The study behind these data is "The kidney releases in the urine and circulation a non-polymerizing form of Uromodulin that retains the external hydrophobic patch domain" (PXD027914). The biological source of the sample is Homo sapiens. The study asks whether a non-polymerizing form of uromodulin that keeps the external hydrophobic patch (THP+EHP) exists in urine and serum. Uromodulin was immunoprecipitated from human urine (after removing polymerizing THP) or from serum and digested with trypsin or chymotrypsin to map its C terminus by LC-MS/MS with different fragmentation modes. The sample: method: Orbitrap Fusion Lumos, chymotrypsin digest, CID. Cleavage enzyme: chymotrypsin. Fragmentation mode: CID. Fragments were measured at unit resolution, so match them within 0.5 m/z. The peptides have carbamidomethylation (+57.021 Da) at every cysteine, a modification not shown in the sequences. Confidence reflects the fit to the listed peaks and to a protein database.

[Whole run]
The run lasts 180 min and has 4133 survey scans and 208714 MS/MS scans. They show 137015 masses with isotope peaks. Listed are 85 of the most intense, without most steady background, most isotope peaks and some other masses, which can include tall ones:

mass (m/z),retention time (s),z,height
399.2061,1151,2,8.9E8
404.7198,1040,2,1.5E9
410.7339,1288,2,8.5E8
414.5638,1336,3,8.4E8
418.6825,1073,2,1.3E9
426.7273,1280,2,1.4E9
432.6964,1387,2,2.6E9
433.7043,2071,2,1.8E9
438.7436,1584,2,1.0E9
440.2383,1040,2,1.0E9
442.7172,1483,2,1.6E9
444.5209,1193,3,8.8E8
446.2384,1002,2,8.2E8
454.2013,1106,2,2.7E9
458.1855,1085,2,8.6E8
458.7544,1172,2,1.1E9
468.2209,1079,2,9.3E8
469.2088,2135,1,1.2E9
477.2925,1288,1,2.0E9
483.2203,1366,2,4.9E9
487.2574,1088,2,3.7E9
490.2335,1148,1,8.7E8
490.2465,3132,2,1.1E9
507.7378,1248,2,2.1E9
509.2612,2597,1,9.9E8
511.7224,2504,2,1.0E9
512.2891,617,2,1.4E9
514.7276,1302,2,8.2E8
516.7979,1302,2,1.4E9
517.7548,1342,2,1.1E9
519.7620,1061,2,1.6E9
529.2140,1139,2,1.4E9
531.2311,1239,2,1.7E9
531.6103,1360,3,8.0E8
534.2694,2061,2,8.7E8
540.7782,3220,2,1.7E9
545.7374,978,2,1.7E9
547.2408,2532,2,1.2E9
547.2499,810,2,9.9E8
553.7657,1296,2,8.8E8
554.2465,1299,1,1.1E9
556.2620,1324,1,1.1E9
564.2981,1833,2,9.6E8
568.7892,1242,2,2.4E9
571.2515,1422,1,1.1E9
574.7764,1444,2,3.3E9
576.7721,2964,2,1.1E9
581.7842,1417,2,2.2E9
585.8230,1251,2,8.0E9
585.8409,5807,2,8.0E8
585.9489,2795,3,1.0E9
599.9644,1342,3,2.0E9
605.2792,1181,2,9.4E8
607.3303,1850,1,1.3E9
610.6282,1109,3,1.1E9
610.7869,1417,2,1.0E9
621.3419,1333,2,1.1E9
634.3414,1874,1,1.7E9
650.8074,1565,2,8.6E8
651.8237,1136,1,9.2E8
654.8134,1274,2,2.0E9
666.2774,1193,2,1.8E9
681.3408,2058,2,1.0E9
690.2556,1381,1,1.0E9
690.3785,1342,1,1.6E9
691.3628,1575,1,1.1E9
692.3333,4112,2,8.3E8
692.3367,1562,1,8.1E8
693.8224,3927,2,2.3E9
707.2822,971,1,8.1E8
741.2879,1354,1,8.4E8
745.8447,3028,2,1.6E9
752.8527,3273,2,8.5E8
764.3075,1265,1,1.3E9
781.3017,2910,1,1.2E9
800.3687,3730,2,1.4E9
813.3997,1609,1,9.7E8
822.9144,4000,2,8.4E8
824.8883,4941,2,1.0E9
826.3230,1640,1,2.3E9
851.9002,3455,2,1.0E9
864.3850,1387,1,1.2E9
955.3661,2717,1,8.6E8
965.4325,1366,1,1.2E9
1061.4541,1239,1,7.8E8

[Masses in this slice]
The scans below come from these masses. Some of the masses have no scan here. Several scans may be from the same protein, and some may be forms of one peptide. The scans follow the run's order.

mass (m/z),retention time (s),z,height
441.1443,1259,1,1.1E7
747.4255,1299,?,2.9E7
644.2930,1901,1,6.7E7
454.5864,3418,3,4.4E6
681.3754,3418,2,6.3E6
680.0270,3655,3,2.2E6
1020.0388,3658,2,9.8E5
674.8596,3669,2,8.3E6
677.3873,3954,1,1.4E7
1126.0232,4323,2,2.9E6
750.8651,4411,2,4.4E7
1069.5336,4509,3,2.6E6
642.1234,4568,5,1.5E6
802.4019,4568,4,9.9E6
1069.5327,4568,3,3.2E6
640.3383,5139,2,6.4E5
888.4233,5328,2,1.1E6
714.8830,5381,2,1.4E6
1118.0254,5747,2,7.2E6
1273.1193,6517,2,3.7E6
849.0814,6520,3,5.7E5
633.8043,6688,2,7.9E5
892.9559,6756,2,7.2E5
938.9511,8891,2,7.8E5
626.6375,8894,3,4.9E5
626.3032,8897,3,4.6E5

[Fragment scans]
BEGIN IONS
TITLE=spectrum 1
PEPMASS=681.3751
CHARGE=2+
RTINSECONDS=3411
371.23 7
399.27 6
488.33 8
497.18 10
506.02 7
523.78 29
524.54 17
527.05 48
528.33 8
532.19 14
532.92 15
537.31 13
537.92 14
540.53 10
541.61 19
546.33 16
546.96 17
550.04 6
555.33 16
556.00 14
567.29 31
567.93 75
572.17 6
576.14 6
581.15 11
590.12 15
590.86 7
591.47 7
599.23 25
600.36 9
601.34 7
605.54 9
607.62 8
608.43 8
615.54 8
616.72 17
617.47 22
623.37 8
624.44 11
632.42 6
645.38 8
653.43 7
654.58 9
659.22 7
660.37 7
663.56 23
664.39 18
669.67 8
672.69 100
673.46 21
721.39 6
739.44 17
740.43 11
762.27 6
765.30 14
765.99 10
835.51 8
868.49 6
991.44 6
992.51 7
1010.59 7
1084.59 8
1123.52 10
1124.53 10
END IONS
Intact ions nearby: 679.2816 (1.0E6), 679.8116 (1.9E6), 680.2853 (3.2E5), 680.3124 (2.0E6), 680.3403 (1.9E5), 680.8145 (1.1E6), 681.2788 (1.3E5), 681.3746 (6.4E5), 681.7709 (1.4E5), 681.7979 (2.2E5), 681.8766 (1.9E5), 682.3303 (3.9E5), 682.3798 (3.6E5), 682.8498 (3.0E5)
Plausible peptides:
  ELRKPDGTLVSF, probability 99%
Source protein: Out at first protein homolog (OAF, Q86UD1)
Peak identities:
mz,ion
672.69,parent-H2O++
527.05,b4
739.44,b6
624.44,b5
835.51,y8
623.37,y6
1010.59,b9
992.51,b9-H2O
371.23,a3
721.39,b6-H2O
399.27,b3

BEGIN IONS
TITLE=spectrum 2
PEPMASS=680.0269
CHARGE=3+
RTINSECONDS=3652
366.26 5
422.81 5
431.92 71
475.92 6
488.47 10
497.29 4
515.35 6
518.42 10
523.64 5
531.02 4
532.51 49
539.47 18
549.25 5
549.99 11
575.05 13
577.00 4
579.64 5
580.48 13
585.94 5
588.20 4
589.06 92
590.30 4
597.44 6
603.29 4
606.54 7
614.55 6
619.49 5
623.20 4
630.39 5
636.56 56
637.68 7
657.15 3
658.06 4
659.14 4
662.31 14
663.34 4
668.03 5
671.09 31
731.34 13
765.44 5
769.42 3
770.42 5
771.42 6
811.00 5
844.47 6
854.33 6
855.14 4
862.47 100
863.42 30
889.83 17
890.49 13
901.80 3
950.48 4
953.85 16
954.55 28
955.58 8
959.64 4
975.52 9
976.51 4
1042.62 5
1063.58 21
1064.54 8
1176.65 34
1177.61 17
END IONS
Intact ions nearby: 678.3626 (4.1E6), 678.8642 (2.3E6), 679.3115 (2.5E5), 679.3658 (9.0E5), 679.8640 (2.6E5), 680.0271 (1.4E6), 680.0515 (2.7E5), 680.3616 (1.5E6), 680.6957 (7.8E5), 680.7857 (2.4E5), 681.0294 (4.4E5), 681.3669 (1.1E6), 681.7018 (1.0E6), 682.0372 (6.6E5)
Plausible peptides:
  VTQLQHNEIIPSEAM[+15.9949]AKL, probability 99%
Source protein: Out at first protein homolog (OAF, Q86UD1)
Peak identities:
mz,ion
862.47,y8
589.06,b10++
431.92,y8++
636.56,b17+++
532.51,b9++
1176.65,b10
863.42,y8 isotope
1063.58,b9
1177.61,b10 isotope
889.83,b16++
953.85,b17++
488.47,y9++
975.52,y9
1064.54,b9 isotope
844.47,y8-H2O
765.44,y7
549.25,y5
976.51,y9 isotope
950.48,b8

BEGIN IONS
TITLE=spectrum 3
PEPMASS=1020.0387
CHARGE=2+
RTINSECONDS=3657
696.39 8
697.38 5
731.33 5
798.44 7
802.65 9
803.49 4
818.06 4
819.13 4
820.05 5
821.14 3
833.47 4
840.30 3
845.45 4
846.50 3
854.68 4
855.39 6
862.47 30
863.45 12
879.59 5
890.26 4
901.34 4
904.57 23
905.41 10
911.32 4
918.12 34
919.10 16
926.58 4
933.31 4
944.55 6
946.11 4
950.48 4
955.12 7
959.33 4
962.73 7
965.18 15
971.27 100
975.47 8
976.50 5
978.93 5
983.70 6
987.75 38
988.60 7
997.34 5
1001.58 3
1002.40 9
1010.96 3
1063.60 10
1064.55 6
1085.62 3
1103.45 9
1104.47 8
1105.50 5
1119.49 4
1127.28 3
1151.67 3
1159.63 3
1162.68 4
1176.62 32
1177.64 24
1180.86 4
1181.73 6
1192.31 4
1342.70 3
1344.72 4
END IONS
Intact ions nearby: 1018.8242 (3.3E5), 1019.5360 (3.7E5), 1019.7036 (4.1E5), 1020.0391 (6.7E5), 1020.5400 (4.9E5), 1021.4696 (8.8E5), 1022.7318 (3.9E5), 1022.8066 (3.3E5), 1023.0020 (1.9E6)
Plausible peptides:
  VTQLQHNEIIPSEAM[+15.9949]AKL isolated at M+1, probability 98%
Source protein: Out at first protein homolog (OAF, Q86UD1)
Peak identities:
mz,ion
1176.62,b10
862.47,y8
1177.64,b10 isotope
863.45,y8 isotope
1063.60,b9
975.47,y9
1064.55,b9 isotope
976.50,y9 isotope
950.48,b8
1159.63,b10-NH3
1342.70,b12-H2O

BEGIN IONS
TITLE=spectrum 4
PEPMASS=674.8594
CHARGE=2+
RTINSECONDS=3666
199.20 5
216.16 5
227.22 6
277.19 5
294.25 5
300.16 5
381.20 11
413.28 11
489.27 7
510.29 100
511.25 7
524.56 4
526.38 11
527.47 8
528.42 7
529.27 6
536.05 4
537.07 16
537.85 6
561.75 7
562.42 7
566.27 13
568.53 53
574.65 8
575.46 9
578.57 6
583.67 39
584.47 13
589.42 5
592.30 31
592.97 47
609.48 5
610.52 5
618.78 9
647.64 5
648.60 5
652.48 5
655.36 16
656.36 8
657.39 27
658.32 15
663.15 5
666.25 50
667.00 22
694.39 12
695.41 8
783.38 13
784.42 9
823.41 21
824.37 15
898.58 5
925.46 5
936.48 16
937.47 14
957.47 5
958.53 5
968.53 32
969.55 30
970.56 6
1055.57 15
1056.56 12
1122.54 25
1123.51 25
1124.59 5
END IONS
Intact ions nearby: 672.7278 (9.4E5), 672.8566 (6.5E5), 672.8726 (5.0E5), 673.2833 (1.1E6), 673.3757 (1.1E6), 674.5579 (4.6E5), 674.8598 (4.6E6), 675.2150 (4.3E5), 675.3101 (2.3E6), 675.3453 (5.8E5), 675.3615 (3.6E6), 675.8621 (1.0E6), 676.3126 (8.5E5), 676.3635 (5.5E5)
Plausible peptides:
  ILGELEKGQSQF, probability 99%
Source protein: Out at first protein homolog (OAF, Q86UD1)
Peak identities:
mz,ion
666.25,parent-H2O++
968.53,b9
592.30,b11++
1122.54,y10
823.41,y7
936.48,y8
655.36,b6
1055.57,b10
566.27,y5
783.38,b7
1056.56,b10 isotope
694.39,y6
526.38,b5
381.20,y3
413.28,b4
618.78,y11++
656.36,b6 isotope
561.75,y10++
227.22,b2
199.20,a2
277.19,y2-NH3
294.25,y2

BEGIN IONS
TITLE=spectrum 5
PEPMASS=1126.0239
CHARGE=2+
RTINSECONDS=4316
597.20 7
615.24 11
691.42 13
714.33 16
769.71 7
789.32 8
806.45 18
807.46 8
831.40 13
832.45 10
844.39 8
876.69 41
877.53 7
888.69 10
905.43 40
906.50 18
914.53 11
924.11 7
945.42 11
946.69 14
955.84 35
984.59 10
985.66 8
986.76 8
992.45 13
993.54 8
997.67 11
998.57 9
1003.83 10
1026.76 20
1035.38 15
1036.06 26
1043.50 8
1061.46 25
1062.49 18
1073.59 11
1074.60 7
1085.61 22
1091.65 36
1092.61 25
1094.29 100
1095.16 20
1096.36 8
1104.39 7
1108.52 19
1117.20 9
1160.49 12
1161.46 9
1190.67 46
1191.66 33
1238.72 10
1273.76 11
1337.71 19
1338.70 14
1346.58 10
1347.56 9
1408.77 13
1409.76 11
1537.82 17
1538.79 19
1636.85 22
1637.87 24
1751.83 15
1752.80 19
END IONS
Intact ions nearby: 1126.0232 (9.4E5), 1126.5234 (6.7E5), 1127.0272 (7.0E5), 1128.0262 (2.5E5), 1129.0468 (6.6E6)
Plausible peptides:
  AGKPTHVN[+0.9840]VSVVM[+15.9949]AEVDGTCY, probability 55%
Source protein: Isoform 1 of Immunoglobulin heavy constant alpha 1 (IGHA1, P01876-1), if the peptide is right
Peak identities:
mz,ion
1190.67,b12
876.69,b17++
905.43,b9
1091.65,b11
955.84,b19++
1191.66,b12 isotope
1061.46,y9
1092.61,b11 isotope
1637.87,b16 isotope
1636.85,b16
1538.79,b15 isotope
1337.71,b13
1752.80,b17 isotope
906.50,b9 isotope
806.45,b8
1062.49,y9 isotope
1537.82,b15
714.33,y6
1751.83,b17
1338.70,b13 isotope
1408.77,b14
691.42,b7
992.45,b10
1160.49,y10
914.53,y8
615.24,y5
1073.59,b11-H2O
1409.76,b14 isotope
1346.58,y12
1117.20,parent-H2O++
1347.56,y12 isotope
1161.46,y10 isotope
1043.50,y9-H2O
807.46,b8 isotope
993.54,b10 isotope
789.32,b8-NH3
769.71,b15++
597.20,y5-H2O

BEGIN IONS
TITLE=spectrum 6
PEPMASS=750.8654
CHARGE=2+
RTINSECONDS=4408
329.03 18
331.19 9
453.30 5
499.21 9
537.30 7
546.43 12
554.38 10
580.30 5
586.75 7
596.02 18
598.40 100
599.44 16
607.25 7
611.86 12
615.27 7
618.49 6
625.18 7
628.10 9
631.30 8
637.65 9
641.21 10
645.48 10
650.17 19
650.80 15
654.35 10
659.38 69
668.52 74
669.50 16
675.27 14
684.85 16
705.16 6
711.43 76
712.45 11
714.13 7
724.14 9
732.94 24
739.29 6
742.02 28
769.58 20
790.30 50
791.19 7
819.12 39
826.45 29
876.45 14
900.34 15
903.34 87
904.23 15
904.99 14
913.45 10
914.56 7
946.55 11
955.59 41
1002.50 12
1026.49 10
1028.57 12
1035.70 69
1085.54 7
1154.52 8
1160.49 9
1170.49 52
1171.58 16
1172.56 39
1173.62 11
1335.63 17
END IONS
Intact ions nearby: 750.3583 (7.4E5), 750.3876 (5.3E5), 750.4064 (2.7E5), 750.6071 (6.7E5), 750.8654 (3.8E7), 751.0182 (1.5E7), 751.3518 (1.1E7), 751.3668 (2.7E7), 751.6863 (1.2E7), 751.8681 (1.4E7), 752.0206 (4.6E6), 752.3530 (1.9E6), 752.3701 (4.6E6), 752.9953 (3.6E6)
Plausible peptides:
  KTTPAVLDSDGSYF, probability 99%
Peak identities:
mz,ion
598.40,b6
903.34,y8
711.43,b7
668.52,b13++
1170.49,y11
790.30,y7
1172.56,b12
826.45,b8
742.02,parent-H2O++
329.03,y2
1335.63,b13
599.44,b6 isotope
1171.58,y11 isotope
904.23,y8 isotope
675.27,y6
1028.57,b10
1002.50,y9
1173.62,b12 isotope
712.45,b7 isotope
913.45,b9
331.19,b3
499.21,b5
1154.52,b12-H2O
586.75,b12++
1085.54,b11
914.56,b9 isotope
791.19,y7 isotope
580.30,b6-H2O

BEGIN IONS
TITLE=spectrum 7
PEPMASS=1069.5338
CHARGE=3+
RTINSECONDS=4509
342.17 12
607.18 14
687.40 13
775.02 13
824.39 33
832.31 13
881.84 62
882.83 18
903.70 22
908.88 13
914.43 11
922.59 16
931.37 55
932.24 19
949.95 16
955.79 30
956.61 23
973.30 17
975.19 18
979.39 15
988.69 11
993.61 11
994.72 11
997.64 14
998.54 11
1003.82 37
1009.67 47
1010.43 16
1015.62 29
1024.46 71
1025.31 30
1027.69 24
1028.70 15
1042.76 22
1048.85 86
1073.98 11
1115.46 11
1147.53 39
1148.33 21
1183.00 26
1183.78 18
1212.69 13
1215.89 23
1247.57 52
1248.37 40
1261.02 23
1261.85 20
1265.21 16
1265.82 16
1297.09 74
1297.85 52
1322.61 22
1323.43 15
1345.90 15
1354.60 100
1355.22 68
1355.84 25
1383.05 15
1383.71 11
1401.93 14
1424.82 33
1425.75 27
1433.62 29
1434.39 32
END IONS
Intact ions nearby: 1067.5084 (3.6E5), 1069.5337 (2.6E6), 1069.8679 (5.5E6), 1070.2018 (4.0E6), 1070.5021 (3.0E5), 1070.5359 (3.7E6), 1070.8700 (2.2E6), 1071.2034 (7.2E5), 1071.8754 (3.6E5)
Plausible peptides:
  TQKTIDRLAGKPTHVN[+0.9840]VSVVM[+15.9949]AEVDGTCY, probability 35%
  TQ[+0.9840]KTIDRLAGKPTHVNVSVVM[+15.9949]AEVDGTCY, probability 15%
Positional isomers that this scan does not fully resolve.
Source protein: Isoform 1 of Immunoglobulin heavy constant alpha 1 (IGHA1, P01876-1), if the peptide is right
Peak identities for the first candidate:
mz,ion
1354.60,b25++
1297.09,b24++
1024.46,b19++
881.84,b16++
931.37,b17++
1247.57,b23++
1009.67,b9-H2O or b28+++
1147.53,b21++
824.39,b15++
1433.62,b27++
1183.00,b22++ or y22++
1027.69,b9
1261.02,y23++
1028.70,b9 isotope
1383.05,b26++
607.18,b11++
1212.69,b11
687.40,b6
342.17,y2
1073.98,b20++
914.43,y8

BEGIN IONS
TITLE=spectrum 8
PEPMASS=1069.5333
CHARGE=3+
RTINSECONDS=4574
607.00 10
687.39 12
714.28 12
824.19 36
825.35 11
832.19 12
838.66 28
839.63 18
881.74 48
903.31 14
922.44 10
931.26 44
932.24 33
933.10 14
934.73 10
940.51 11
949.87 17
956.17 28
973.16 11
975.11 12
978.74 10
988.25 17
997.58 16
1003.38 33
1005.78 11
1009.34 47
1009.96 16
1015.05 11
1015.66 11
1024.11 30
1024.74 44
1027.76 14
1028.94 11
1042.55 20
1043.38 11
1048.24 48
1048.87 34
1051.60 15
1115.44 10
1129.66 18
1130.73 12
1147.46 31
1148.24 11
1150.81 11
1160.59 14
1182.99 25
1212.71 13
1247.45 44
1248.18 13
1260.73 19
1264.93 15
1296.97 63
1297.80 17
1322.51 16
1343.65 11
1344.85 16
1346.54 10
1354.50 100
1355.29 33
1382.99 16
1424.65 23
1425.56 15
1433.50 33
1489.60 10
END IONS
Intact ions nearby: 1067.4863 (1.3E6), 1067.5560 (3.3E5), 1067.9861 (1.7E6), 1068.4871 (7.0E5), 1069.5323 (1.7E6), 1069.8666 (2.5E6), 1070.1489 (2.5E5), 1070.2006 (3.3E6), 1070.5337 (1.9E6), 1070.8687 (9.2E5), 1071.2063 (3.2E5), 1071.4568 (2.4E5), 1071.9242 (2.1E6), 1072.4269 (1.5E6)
Plausible peptides:
  TQKTIDRLAGKPTHVN[+0.9840]VSVVM[+15.9949]AEVDGTCY, probability 90%
Source protein: Isoform 1 of Immunoglobulin heavy constant alpha 1 (IGHA1, P01876-1)
Peak identities:
mz,ion
1354.50,b25++
1296.97,b24++
881.74,b16++
1009.34,b28+++
931.26,b17++
1247.45,b23++
824.19,b15++
1433.50,b27++
1147.46,b21++
1024.11,b19++
1182.99,b22++ or y22++
1260.73,y23++
1382.99,b26++
1027.76,b9
1160.59,y10
1212.71,b11
687.39,b6
714.28,y6
1028.94,b9 isotope
607.00,b11++
1346.54,y12
1489.60,y27++

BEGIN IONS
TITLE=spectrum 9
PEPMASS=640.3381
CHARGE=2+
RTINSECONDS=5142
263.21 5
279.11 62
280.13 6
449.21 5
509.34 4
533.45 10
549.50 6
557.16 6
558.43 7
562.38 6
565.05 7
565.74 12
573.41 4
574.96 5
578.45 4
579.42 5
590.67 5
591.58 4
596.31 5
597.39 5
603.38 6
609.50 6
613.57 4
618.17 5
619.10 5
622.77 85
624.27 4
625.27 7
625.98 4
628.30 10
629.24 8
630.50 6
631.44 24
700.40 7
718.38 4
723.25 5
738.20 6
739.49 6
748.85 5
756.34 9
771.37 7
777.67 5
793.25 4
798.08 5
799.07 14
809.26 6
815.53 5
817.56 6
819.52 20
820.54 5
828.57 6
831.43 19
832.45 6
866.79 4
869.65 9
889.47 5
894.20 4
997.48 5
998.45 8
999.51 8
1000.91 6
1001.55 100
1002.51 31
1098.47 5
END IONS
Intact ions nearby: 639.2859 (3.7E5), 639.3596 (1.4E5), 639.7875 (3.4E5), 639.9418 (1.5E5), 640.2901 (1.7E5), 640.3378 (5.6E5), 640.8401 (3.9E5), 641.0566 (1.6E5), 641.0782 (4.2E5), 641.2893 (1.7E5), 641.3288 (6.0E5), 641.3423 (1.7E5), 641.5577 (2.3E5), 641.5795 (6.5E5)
Plausible peptides:
  DFKQGAAIGIPY, probability 99%
Source protein: Quinone oxidoreductase (CRYZ, Q08257)
Peak identities:
mz,ion
1001.55,b10
279.11,y2
1002.51,b10 isotope
631.44,parent-H2O++
831.43,b8
999.51,y10-H2O
700.40,b7-H2O
562.38,y5
832.45,b8 isotope
889.47,y9
263.21,b2
449.21,y4
1098.47,b11
718.38,b7

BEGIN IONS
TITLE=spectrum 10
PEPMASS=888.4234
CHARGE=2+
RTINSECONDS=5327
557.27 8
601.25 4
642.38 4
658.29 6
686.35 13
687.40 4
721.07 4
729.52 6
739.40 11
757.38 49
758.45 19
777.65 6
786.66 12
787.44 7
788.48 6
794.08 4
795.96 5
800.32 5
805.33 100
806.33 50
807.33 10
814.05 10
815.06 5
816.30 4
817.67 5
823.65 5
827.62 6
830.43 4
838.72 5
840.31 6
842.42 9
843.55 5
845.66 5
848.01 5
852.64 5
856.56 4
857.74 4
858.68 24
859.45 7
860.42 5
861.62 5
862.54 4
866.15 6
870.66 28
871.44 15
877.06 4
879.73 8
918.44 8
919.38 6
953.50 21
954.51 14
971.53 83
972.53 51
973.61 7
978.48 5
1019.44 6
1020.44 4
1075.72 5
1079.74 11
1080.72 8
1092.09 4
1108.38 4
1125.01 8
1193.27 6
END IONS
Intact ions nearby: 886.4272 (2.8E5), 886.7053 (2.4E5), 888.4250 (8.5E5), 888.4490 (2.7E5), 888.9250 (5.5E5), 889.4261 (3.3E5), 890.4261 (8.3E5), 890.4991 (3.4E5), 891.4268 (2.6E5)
Plausible peptides:
  ERLGSDVTLPCGTANW, probability 90%
Source protein: Ciliary neurotrophic factor receptor subunit alpha (CNTFR, P26992)
Peak identities:
mz,ion
805.33,y7
971.53,b9
972.53,b9 isotope
806.33,y7 isotope
757.38,b7
953.50,b9-H2O
758.45,b7 isotope
786.66,b15++
739.40,b7-H2O
879.73,parent-H2O++
918.44,y8
919.38,y8 isotope
1019.44,y9
658.29,b6
830.43,a8
1020.44,y9 isotope

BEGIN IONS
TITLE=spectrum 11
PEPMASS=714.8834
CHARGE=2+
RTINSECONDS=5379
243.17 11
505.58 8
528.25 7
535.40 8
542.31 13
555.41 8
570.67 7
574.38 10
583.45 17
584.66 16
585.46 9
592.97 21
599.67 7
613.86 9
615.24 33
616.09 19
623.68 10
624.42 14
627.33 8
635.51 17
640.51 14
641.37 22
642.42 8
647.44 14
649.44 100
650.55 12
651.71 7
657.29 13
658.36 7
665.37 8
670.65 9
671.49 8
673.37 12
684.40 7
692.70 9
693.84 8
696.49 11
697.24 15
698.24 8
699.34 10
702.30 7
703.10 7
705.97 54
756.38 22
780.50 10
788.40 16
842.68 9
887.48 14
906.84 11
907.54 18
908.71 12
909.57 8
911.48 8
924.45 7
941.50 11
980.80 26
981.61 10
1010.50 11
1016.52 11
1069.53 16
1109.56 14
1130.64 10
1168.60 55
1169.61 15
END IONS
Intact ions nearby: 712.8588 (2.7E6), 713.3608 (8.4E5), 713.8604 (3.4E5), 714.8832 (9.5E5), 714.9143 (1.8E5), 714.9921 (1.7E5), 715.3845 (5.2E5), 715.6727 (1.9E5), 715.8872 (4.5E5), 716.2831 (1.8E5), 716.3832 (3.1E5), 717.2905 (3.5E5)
Plausible peptides:
  IADIEVDGKQVEL, probability 99%
Source protein: Rho-related GTP-binding protein RhoC (RHOC, P08134)
Peak identities:
mz,ion
649.44,b12++ or y12-H2O++
1168.60,b11
705.97,parent-H2O++
641.37,b6
756.38,b7
1069.53,b10
788.40,y7
1169.61,b11 isotope
887.48,y8
542.31,b5
673.37,y6
941.50,b9
1016.52,y9
243.17,y2-H2O
535.40,b10++
642.42,b6 isotope
924.45,b9-NH3

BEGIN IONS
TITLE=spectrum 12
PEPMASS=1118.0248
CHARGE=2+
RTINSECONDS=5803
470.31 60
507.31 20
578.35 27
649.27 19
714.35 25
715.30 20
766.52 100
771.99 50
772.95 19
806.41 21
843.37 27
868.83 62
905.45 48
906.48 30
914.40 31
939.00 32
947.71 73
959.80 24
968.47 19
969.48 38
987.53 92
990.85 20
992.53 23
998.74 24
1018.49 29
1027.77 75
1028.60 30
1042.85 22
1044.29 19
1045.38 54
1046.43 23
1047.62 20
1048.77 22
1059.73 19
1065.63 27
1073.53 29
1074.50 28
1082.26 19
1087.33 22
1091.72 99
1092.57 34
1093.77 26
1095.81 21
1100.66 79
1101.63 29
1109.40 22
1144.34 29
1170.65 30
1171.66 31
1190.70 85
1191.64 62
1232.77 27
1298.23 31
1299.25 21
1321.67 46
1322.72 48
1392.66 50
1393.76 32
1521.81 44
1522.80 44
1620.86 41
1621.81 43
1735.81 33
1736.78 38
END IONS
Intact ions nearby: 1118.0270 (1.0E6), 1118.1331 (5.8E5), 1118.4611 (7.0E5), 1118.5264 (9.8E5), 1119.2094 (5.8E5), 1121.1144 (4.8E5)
Plausible peptides:
  AGKPTHVN[+0.9840]VSVVMAEVDGTCY, probability 65%
Source protein: Isoform 1 of Immunoglobulin heavy constant alpha 1 (IGHA1, P01876-1), if the peptide is right
Peak identities:
mz,ion
1190.70,b12
1191.64,b12 isotope
1045.38,y9
1392.66,b14
905.45,b9
1322.72,b13 isotope
1321.67,b13
1522.80,b15 isotope
1521.81,b15
1621.81,b16 isotope
1620.86,b16
1736.78,b17 isotope
1735.81,b17
1393.76,b14 isotope
914.40,y8
906.48,b9 isotope
1073.53,b11-H2O
1144.34,y10
843.37,y7
714.35,y6
1046.43,y9 isotope
992.53,b10
806.41,b8

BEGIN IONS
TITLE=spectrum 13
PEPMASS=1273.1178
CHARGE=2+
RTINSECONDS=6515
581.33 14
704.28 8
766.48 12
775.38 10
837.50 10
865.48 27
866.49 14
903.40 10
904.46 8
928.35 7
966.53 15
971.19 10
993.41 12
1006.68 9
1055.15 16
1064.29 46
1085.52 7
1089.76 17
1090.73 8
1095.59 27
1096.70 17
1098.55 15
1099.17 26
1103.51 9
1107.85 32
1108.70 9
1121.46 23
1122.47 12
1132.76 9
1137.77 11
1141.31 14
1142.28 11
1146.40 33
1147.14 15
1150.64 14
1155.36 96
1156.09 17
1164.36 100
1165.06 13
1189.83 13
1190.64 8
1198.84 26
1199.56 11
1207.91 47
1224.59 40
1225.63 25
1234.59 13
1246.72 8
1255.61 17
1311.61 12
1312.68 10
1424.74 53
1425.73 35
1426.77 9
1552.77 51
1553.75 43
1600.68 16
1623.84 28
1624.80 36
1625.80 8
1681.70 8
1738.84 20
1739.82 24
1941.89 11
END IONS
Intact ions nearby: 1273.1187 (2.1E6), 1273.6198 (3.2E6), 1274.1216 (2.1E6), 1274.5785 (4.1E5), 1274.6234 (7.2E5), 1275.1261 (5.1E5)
Plausible peptides:
  VRLPDGQVTEESLQADSDADSISL, probability 99%
Source protein: Out at first protein homolog (OAF, Q86UD1)
Peak identities:
mz,ion
1164.36,b22++
1424.74,b13
1552.77,b14
1207.91,b23++
1064.29,b20++
1553.75,b14 isotope
1224.59,b11
1425.73,b13 isotope
1623.84,b15
1095.59,b10
865.48,b8
1225.63,b11 isotope
1739.82,b16 isotope
1121.46,y11
1738.84,b16
1096.70,b10 isotope
966.53,b9
581.33,b5
866.49,b8 isotope
1234.59,y12
1122.47,y11 isotope
1311.61,b12
766.48,b7
993.41,y10
971.19,b18++
1312.68,b12 isotope
837.50,a8
1103.51,y11-H2O
1006.68,b19++

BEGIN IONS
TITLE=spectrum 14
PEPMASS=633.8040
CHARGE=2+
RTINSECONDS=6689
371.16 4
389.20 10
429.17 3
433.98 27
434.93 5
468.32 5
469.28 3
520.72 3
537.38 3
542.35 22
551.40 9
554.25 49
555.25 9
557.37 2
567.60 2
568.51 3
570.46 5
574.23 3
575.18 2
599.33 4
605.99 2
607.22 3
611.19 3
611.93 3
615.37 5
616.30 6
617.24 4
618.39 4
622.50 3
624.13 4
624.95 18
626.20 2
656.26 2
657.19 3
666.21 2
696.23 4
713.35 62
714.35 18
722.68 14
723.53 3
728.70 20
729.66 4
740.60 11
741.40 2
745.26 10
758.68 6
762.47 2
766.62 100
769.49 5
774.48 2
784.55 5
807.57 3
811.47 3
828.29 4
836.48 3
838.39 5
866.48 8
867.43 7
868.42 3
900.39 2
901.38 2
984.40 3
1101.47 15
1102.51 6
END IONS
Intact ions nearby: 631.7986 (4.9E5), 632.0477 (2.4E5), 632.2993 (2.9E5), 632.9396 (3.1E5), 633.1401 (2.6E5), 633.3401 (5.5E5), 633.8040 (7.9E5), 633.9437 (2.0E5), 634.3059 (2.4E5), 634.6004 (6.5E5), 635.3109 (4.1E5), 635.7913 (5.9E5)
Plausible peptides:
  WLEQGVDSSVF, probability 80%
Source protein: Out at first protein homolog (OAF, Q86UD1), if the peptide is right
Peak identities:
mz,ion
713.35,b6
554.25,y5
624.95,parent-H2O++
714.35,b6 isotope
1101.47,b10
555.25,y5 isotope
1102.51,b10 isotope
838.39,y8
828.29,b7
696.23,b6-NH3
984.40,b9-H2O
429.17,b3
557.37,b4

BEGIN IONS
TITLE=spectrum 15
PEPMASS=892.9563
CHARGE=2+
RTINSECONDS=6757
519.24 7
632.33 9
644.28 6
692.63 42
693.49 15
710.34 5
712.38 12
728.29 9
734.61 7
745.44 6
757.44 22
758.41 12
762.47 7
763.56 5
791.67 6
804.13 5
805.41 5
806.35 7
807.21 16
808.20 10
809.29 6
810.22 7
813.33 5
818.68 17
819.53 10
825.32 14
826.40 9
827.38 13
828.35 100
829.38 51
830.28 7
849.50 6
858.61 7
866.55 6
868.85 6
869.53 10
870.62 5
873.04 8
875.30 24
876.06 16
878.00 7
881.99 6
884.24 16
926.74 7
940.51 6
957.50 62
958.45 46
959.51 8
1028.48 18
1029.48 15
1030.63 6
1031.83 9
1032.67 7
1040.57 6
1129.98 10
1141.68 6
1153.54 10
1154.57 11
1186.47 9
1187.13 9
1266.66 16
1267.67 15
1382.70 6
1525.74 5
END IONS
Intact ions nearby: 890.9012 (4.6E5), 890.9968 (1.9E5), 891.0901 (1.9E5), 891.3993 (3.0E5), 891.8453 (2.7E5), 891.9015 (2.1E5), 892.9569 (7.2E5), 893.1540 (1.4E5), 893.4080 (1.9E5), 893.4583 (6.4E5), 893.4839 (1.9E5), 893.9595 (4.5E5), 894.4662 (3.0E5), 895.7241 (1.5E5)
Plausible peptides:
  RVN[+0.9840]GTDLAPDLLN[+0.9840]GSQL, probability 90%
Source protein: Ciliary neurotrophic factor receptor subunit alpha (CNTFR, P26992)
Peak identities:
mz,ion
828.35,b8
957.50,y9
829.38,b8 isotope
958.45,y9 isotope
757.44,b7
1028.48,y10
884.24,parent-H2O++
1266.66,b12
1029.48,y10 isotope
1267.67,b12 isotope
827.38,b16++
758.41,b7 isotope
1153.54,b11
728.29,y7-NH3
632.33,y6
519.24,y5
1141.68,y11
940.51,y9-NH3
745.44,y7
1040.57,b10
644.28,b6
1525.74,b15

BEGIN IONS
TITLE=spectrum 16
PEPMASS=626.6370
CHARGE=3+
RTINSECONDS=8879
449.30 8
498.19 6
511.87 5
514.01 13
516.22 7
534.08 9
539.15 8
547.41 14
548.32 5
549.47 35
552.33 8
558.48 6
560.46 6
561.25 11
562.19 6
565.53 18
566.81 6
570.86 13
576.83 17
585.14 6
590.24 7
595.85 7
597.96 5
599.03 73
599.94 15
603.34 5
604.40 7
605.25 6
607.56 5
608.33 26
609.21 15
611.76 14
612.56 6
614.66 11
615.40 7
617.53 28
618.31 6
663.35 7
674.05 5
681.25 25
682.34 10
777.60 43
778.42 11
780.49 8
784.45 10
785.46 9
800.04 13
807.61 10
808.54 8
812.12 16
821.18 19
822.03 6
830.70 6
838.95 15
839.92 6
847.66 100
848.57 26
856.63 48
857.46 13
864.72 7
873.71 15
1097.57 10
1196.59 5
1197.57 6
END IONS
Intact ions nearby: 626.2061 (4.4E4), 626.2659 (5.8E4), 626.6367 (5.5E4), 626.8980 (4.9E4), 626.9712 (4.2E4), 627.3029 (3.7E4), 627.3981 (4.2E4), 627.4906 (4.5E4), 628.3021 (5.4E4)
Plausible peptides:
  TPGSDVAGVIEAVGDNASAF isolated at M+1, probability 60%
Source protein: Quinone oxidoreductase (CRYZ, Q08257), if the peptide is right
Peak identities:
mz,ion
847.66,b19-H2O++
599.03,b13++
856.63,b19++
777.60,b17++
549.47,b12++
681.25,y7
821.18,b18++
812.12,b18-H2O++
514.01,b11++
682.34,y7 isotope
784.45,b9
1097.57,b12
449.30,b10++
780.49,y8
539.15,b6-H2O
663.35,y7-H2O
1196.59,b13

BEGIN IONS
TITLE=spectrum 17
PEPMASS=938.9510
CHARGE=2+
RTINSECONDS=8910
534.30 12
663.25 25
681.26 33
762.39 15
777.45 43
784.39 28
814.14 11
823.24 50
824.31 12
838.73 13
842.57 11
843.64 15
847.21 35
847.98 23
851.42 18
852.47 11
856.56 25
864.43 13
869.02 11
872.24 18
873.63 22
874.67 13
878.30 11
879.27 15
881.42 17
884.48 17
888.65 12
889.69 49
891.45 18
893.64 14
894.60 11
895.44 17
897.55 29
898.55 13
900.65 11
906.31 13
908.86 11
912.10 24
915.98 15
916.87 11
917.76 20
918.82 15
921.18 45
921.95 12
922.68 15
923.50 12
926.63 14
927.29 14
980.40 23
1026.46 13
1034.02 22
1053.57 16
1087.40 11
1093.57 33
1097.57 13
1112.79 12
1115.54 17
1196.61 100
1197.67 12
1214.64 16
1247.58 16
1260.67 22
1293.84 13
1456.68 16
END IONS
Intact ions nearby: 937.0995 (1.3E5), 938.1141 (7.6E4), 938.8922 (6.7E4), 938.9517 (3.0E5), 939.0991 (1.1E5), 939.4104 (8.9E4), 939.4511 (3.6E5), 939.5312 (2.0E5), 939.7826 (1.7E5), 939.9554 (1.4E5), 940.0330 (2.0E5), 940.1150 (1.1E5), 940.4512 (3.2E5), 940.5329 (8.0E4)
Plausible peptides:
  TPGSDVAGVIEAVGDNASAF, probability 90%
Source protein: Quinone oxidoreductase (CRYZ, Q08257)
Peak identities:
mz,ion
1196.61,b13
1093.57,y11
681.26,y7
897.55,b10
784.39,b9
663.25,y7-H2O
980.40,y10
851.42,y9
762.39,y8-H2O
898.55,b10 isotope
1026.46,b11
1097.57,b12
1197.67,b13 isotope
852.47,y9 isotope

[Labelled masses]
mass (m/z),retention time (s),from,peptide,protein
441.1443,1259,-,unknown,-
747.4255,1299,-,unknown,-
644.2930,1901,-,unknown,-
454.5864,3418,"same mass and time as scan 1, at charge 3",ELRKPDGTLVSF,OAF
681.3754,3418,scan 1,ELRKPDGTLVSF,OAF
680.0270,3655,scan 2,VTQLQHNEIIPSEAM[+15.9949]AKL,OAF
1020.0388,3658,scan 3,VTQLQHNEIIPSEAM[+15.9949]AKL isolated at M+1,OAF
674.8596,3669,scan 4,ILGELEKGQSQF,OAF
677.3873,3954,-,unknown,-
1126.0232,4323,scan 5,AGKPTHVN[+0.9840]VSVVM[+15.9949]AEVDGTCY (uncertain),"IGHA1, if the peptide is right"
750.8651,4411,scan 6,KTTPAVLDSDGSYF,-
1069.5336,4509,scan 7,TQKTIDRLAGKPTHVN[+0.9840]VSVVM[+15.9949]AEVDGTCY (only a guess),"IGHA1, if the peptide is right"
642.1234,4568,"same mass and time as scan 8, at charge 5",TQKTIDRLAGKPTHVN[+0.9840]VSVVM[+15.9949]AEVDGTCY,IGHA1
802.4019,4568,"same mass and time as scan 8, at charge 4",TQKTIDRLAGKPTHVN[+0.9840]VSVVM[+15.9949]AEVDGTCY,IGHA1
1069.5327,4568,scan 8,TQKTIDRLAGKPTHVN[+0.9840]VSVVM[+15.9949]AEVDGTCY,IGHA1
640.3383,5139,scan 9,DFKQGAAIGIPY,CRYZ
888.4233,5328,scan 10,ERLGSDVTLPCGTANW,CNTFR
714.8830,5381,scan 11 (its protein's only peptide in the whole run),IADIEVDGKQVEL,RHOC (rests on one peptide)
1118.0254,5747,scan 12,AGKPTHVN[+0.9840]VSVVMAEVDGTCY (uncertain),"IGHA1, if the peptide is right"
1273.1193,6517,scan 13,VRLPDGQVTEESLQADSDADSISL,OAF
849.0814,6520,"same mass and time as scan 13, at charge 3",VRLPDGQVTEESLQADSDADSISL,OAF
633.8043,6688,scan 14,WLEQGVDSSVF (uncertain),"OAF, if the peptide is right"
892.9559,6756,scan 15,RVN[+0.9840]GTDLAPDLLN[+0.9840]GSQL,CNTFR
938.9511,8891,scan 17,TPGSDVAGVIEAVGDNASAF,CRYZ
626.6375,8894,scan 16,TPGSDVAGVIEAVGDNASAF isolated at M+1 (uncertain),"CRYZ, if the peptide is right"
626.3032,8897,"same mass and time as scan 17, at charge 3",TPGSDVAGVIEAVGDNASAF,CRYZ

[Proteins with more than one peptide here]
- Scans 1, 2, 3, 4 and 13: 4 peptides of Out at first protein homolog (OAF, Q86UD1). These scans cover residues 36-71, 86-97 and 103-120 of its 273 residues. Scan 14 may belong here too.
- Scans 9 and 17: 2 peptides of Quinone oxidoreductase (CRYZ, Q08257). These scans cover residues 68-87 and 122-133 of its 329 residues. Scan 16 may belong here too.
- Scans 10 and 15: 2 peptides of Ciliary neurotrophic factor receptor subunit alpha (CNTFR, P26992). These scans cover residues 36-51 and 58-74 of its 372 residues.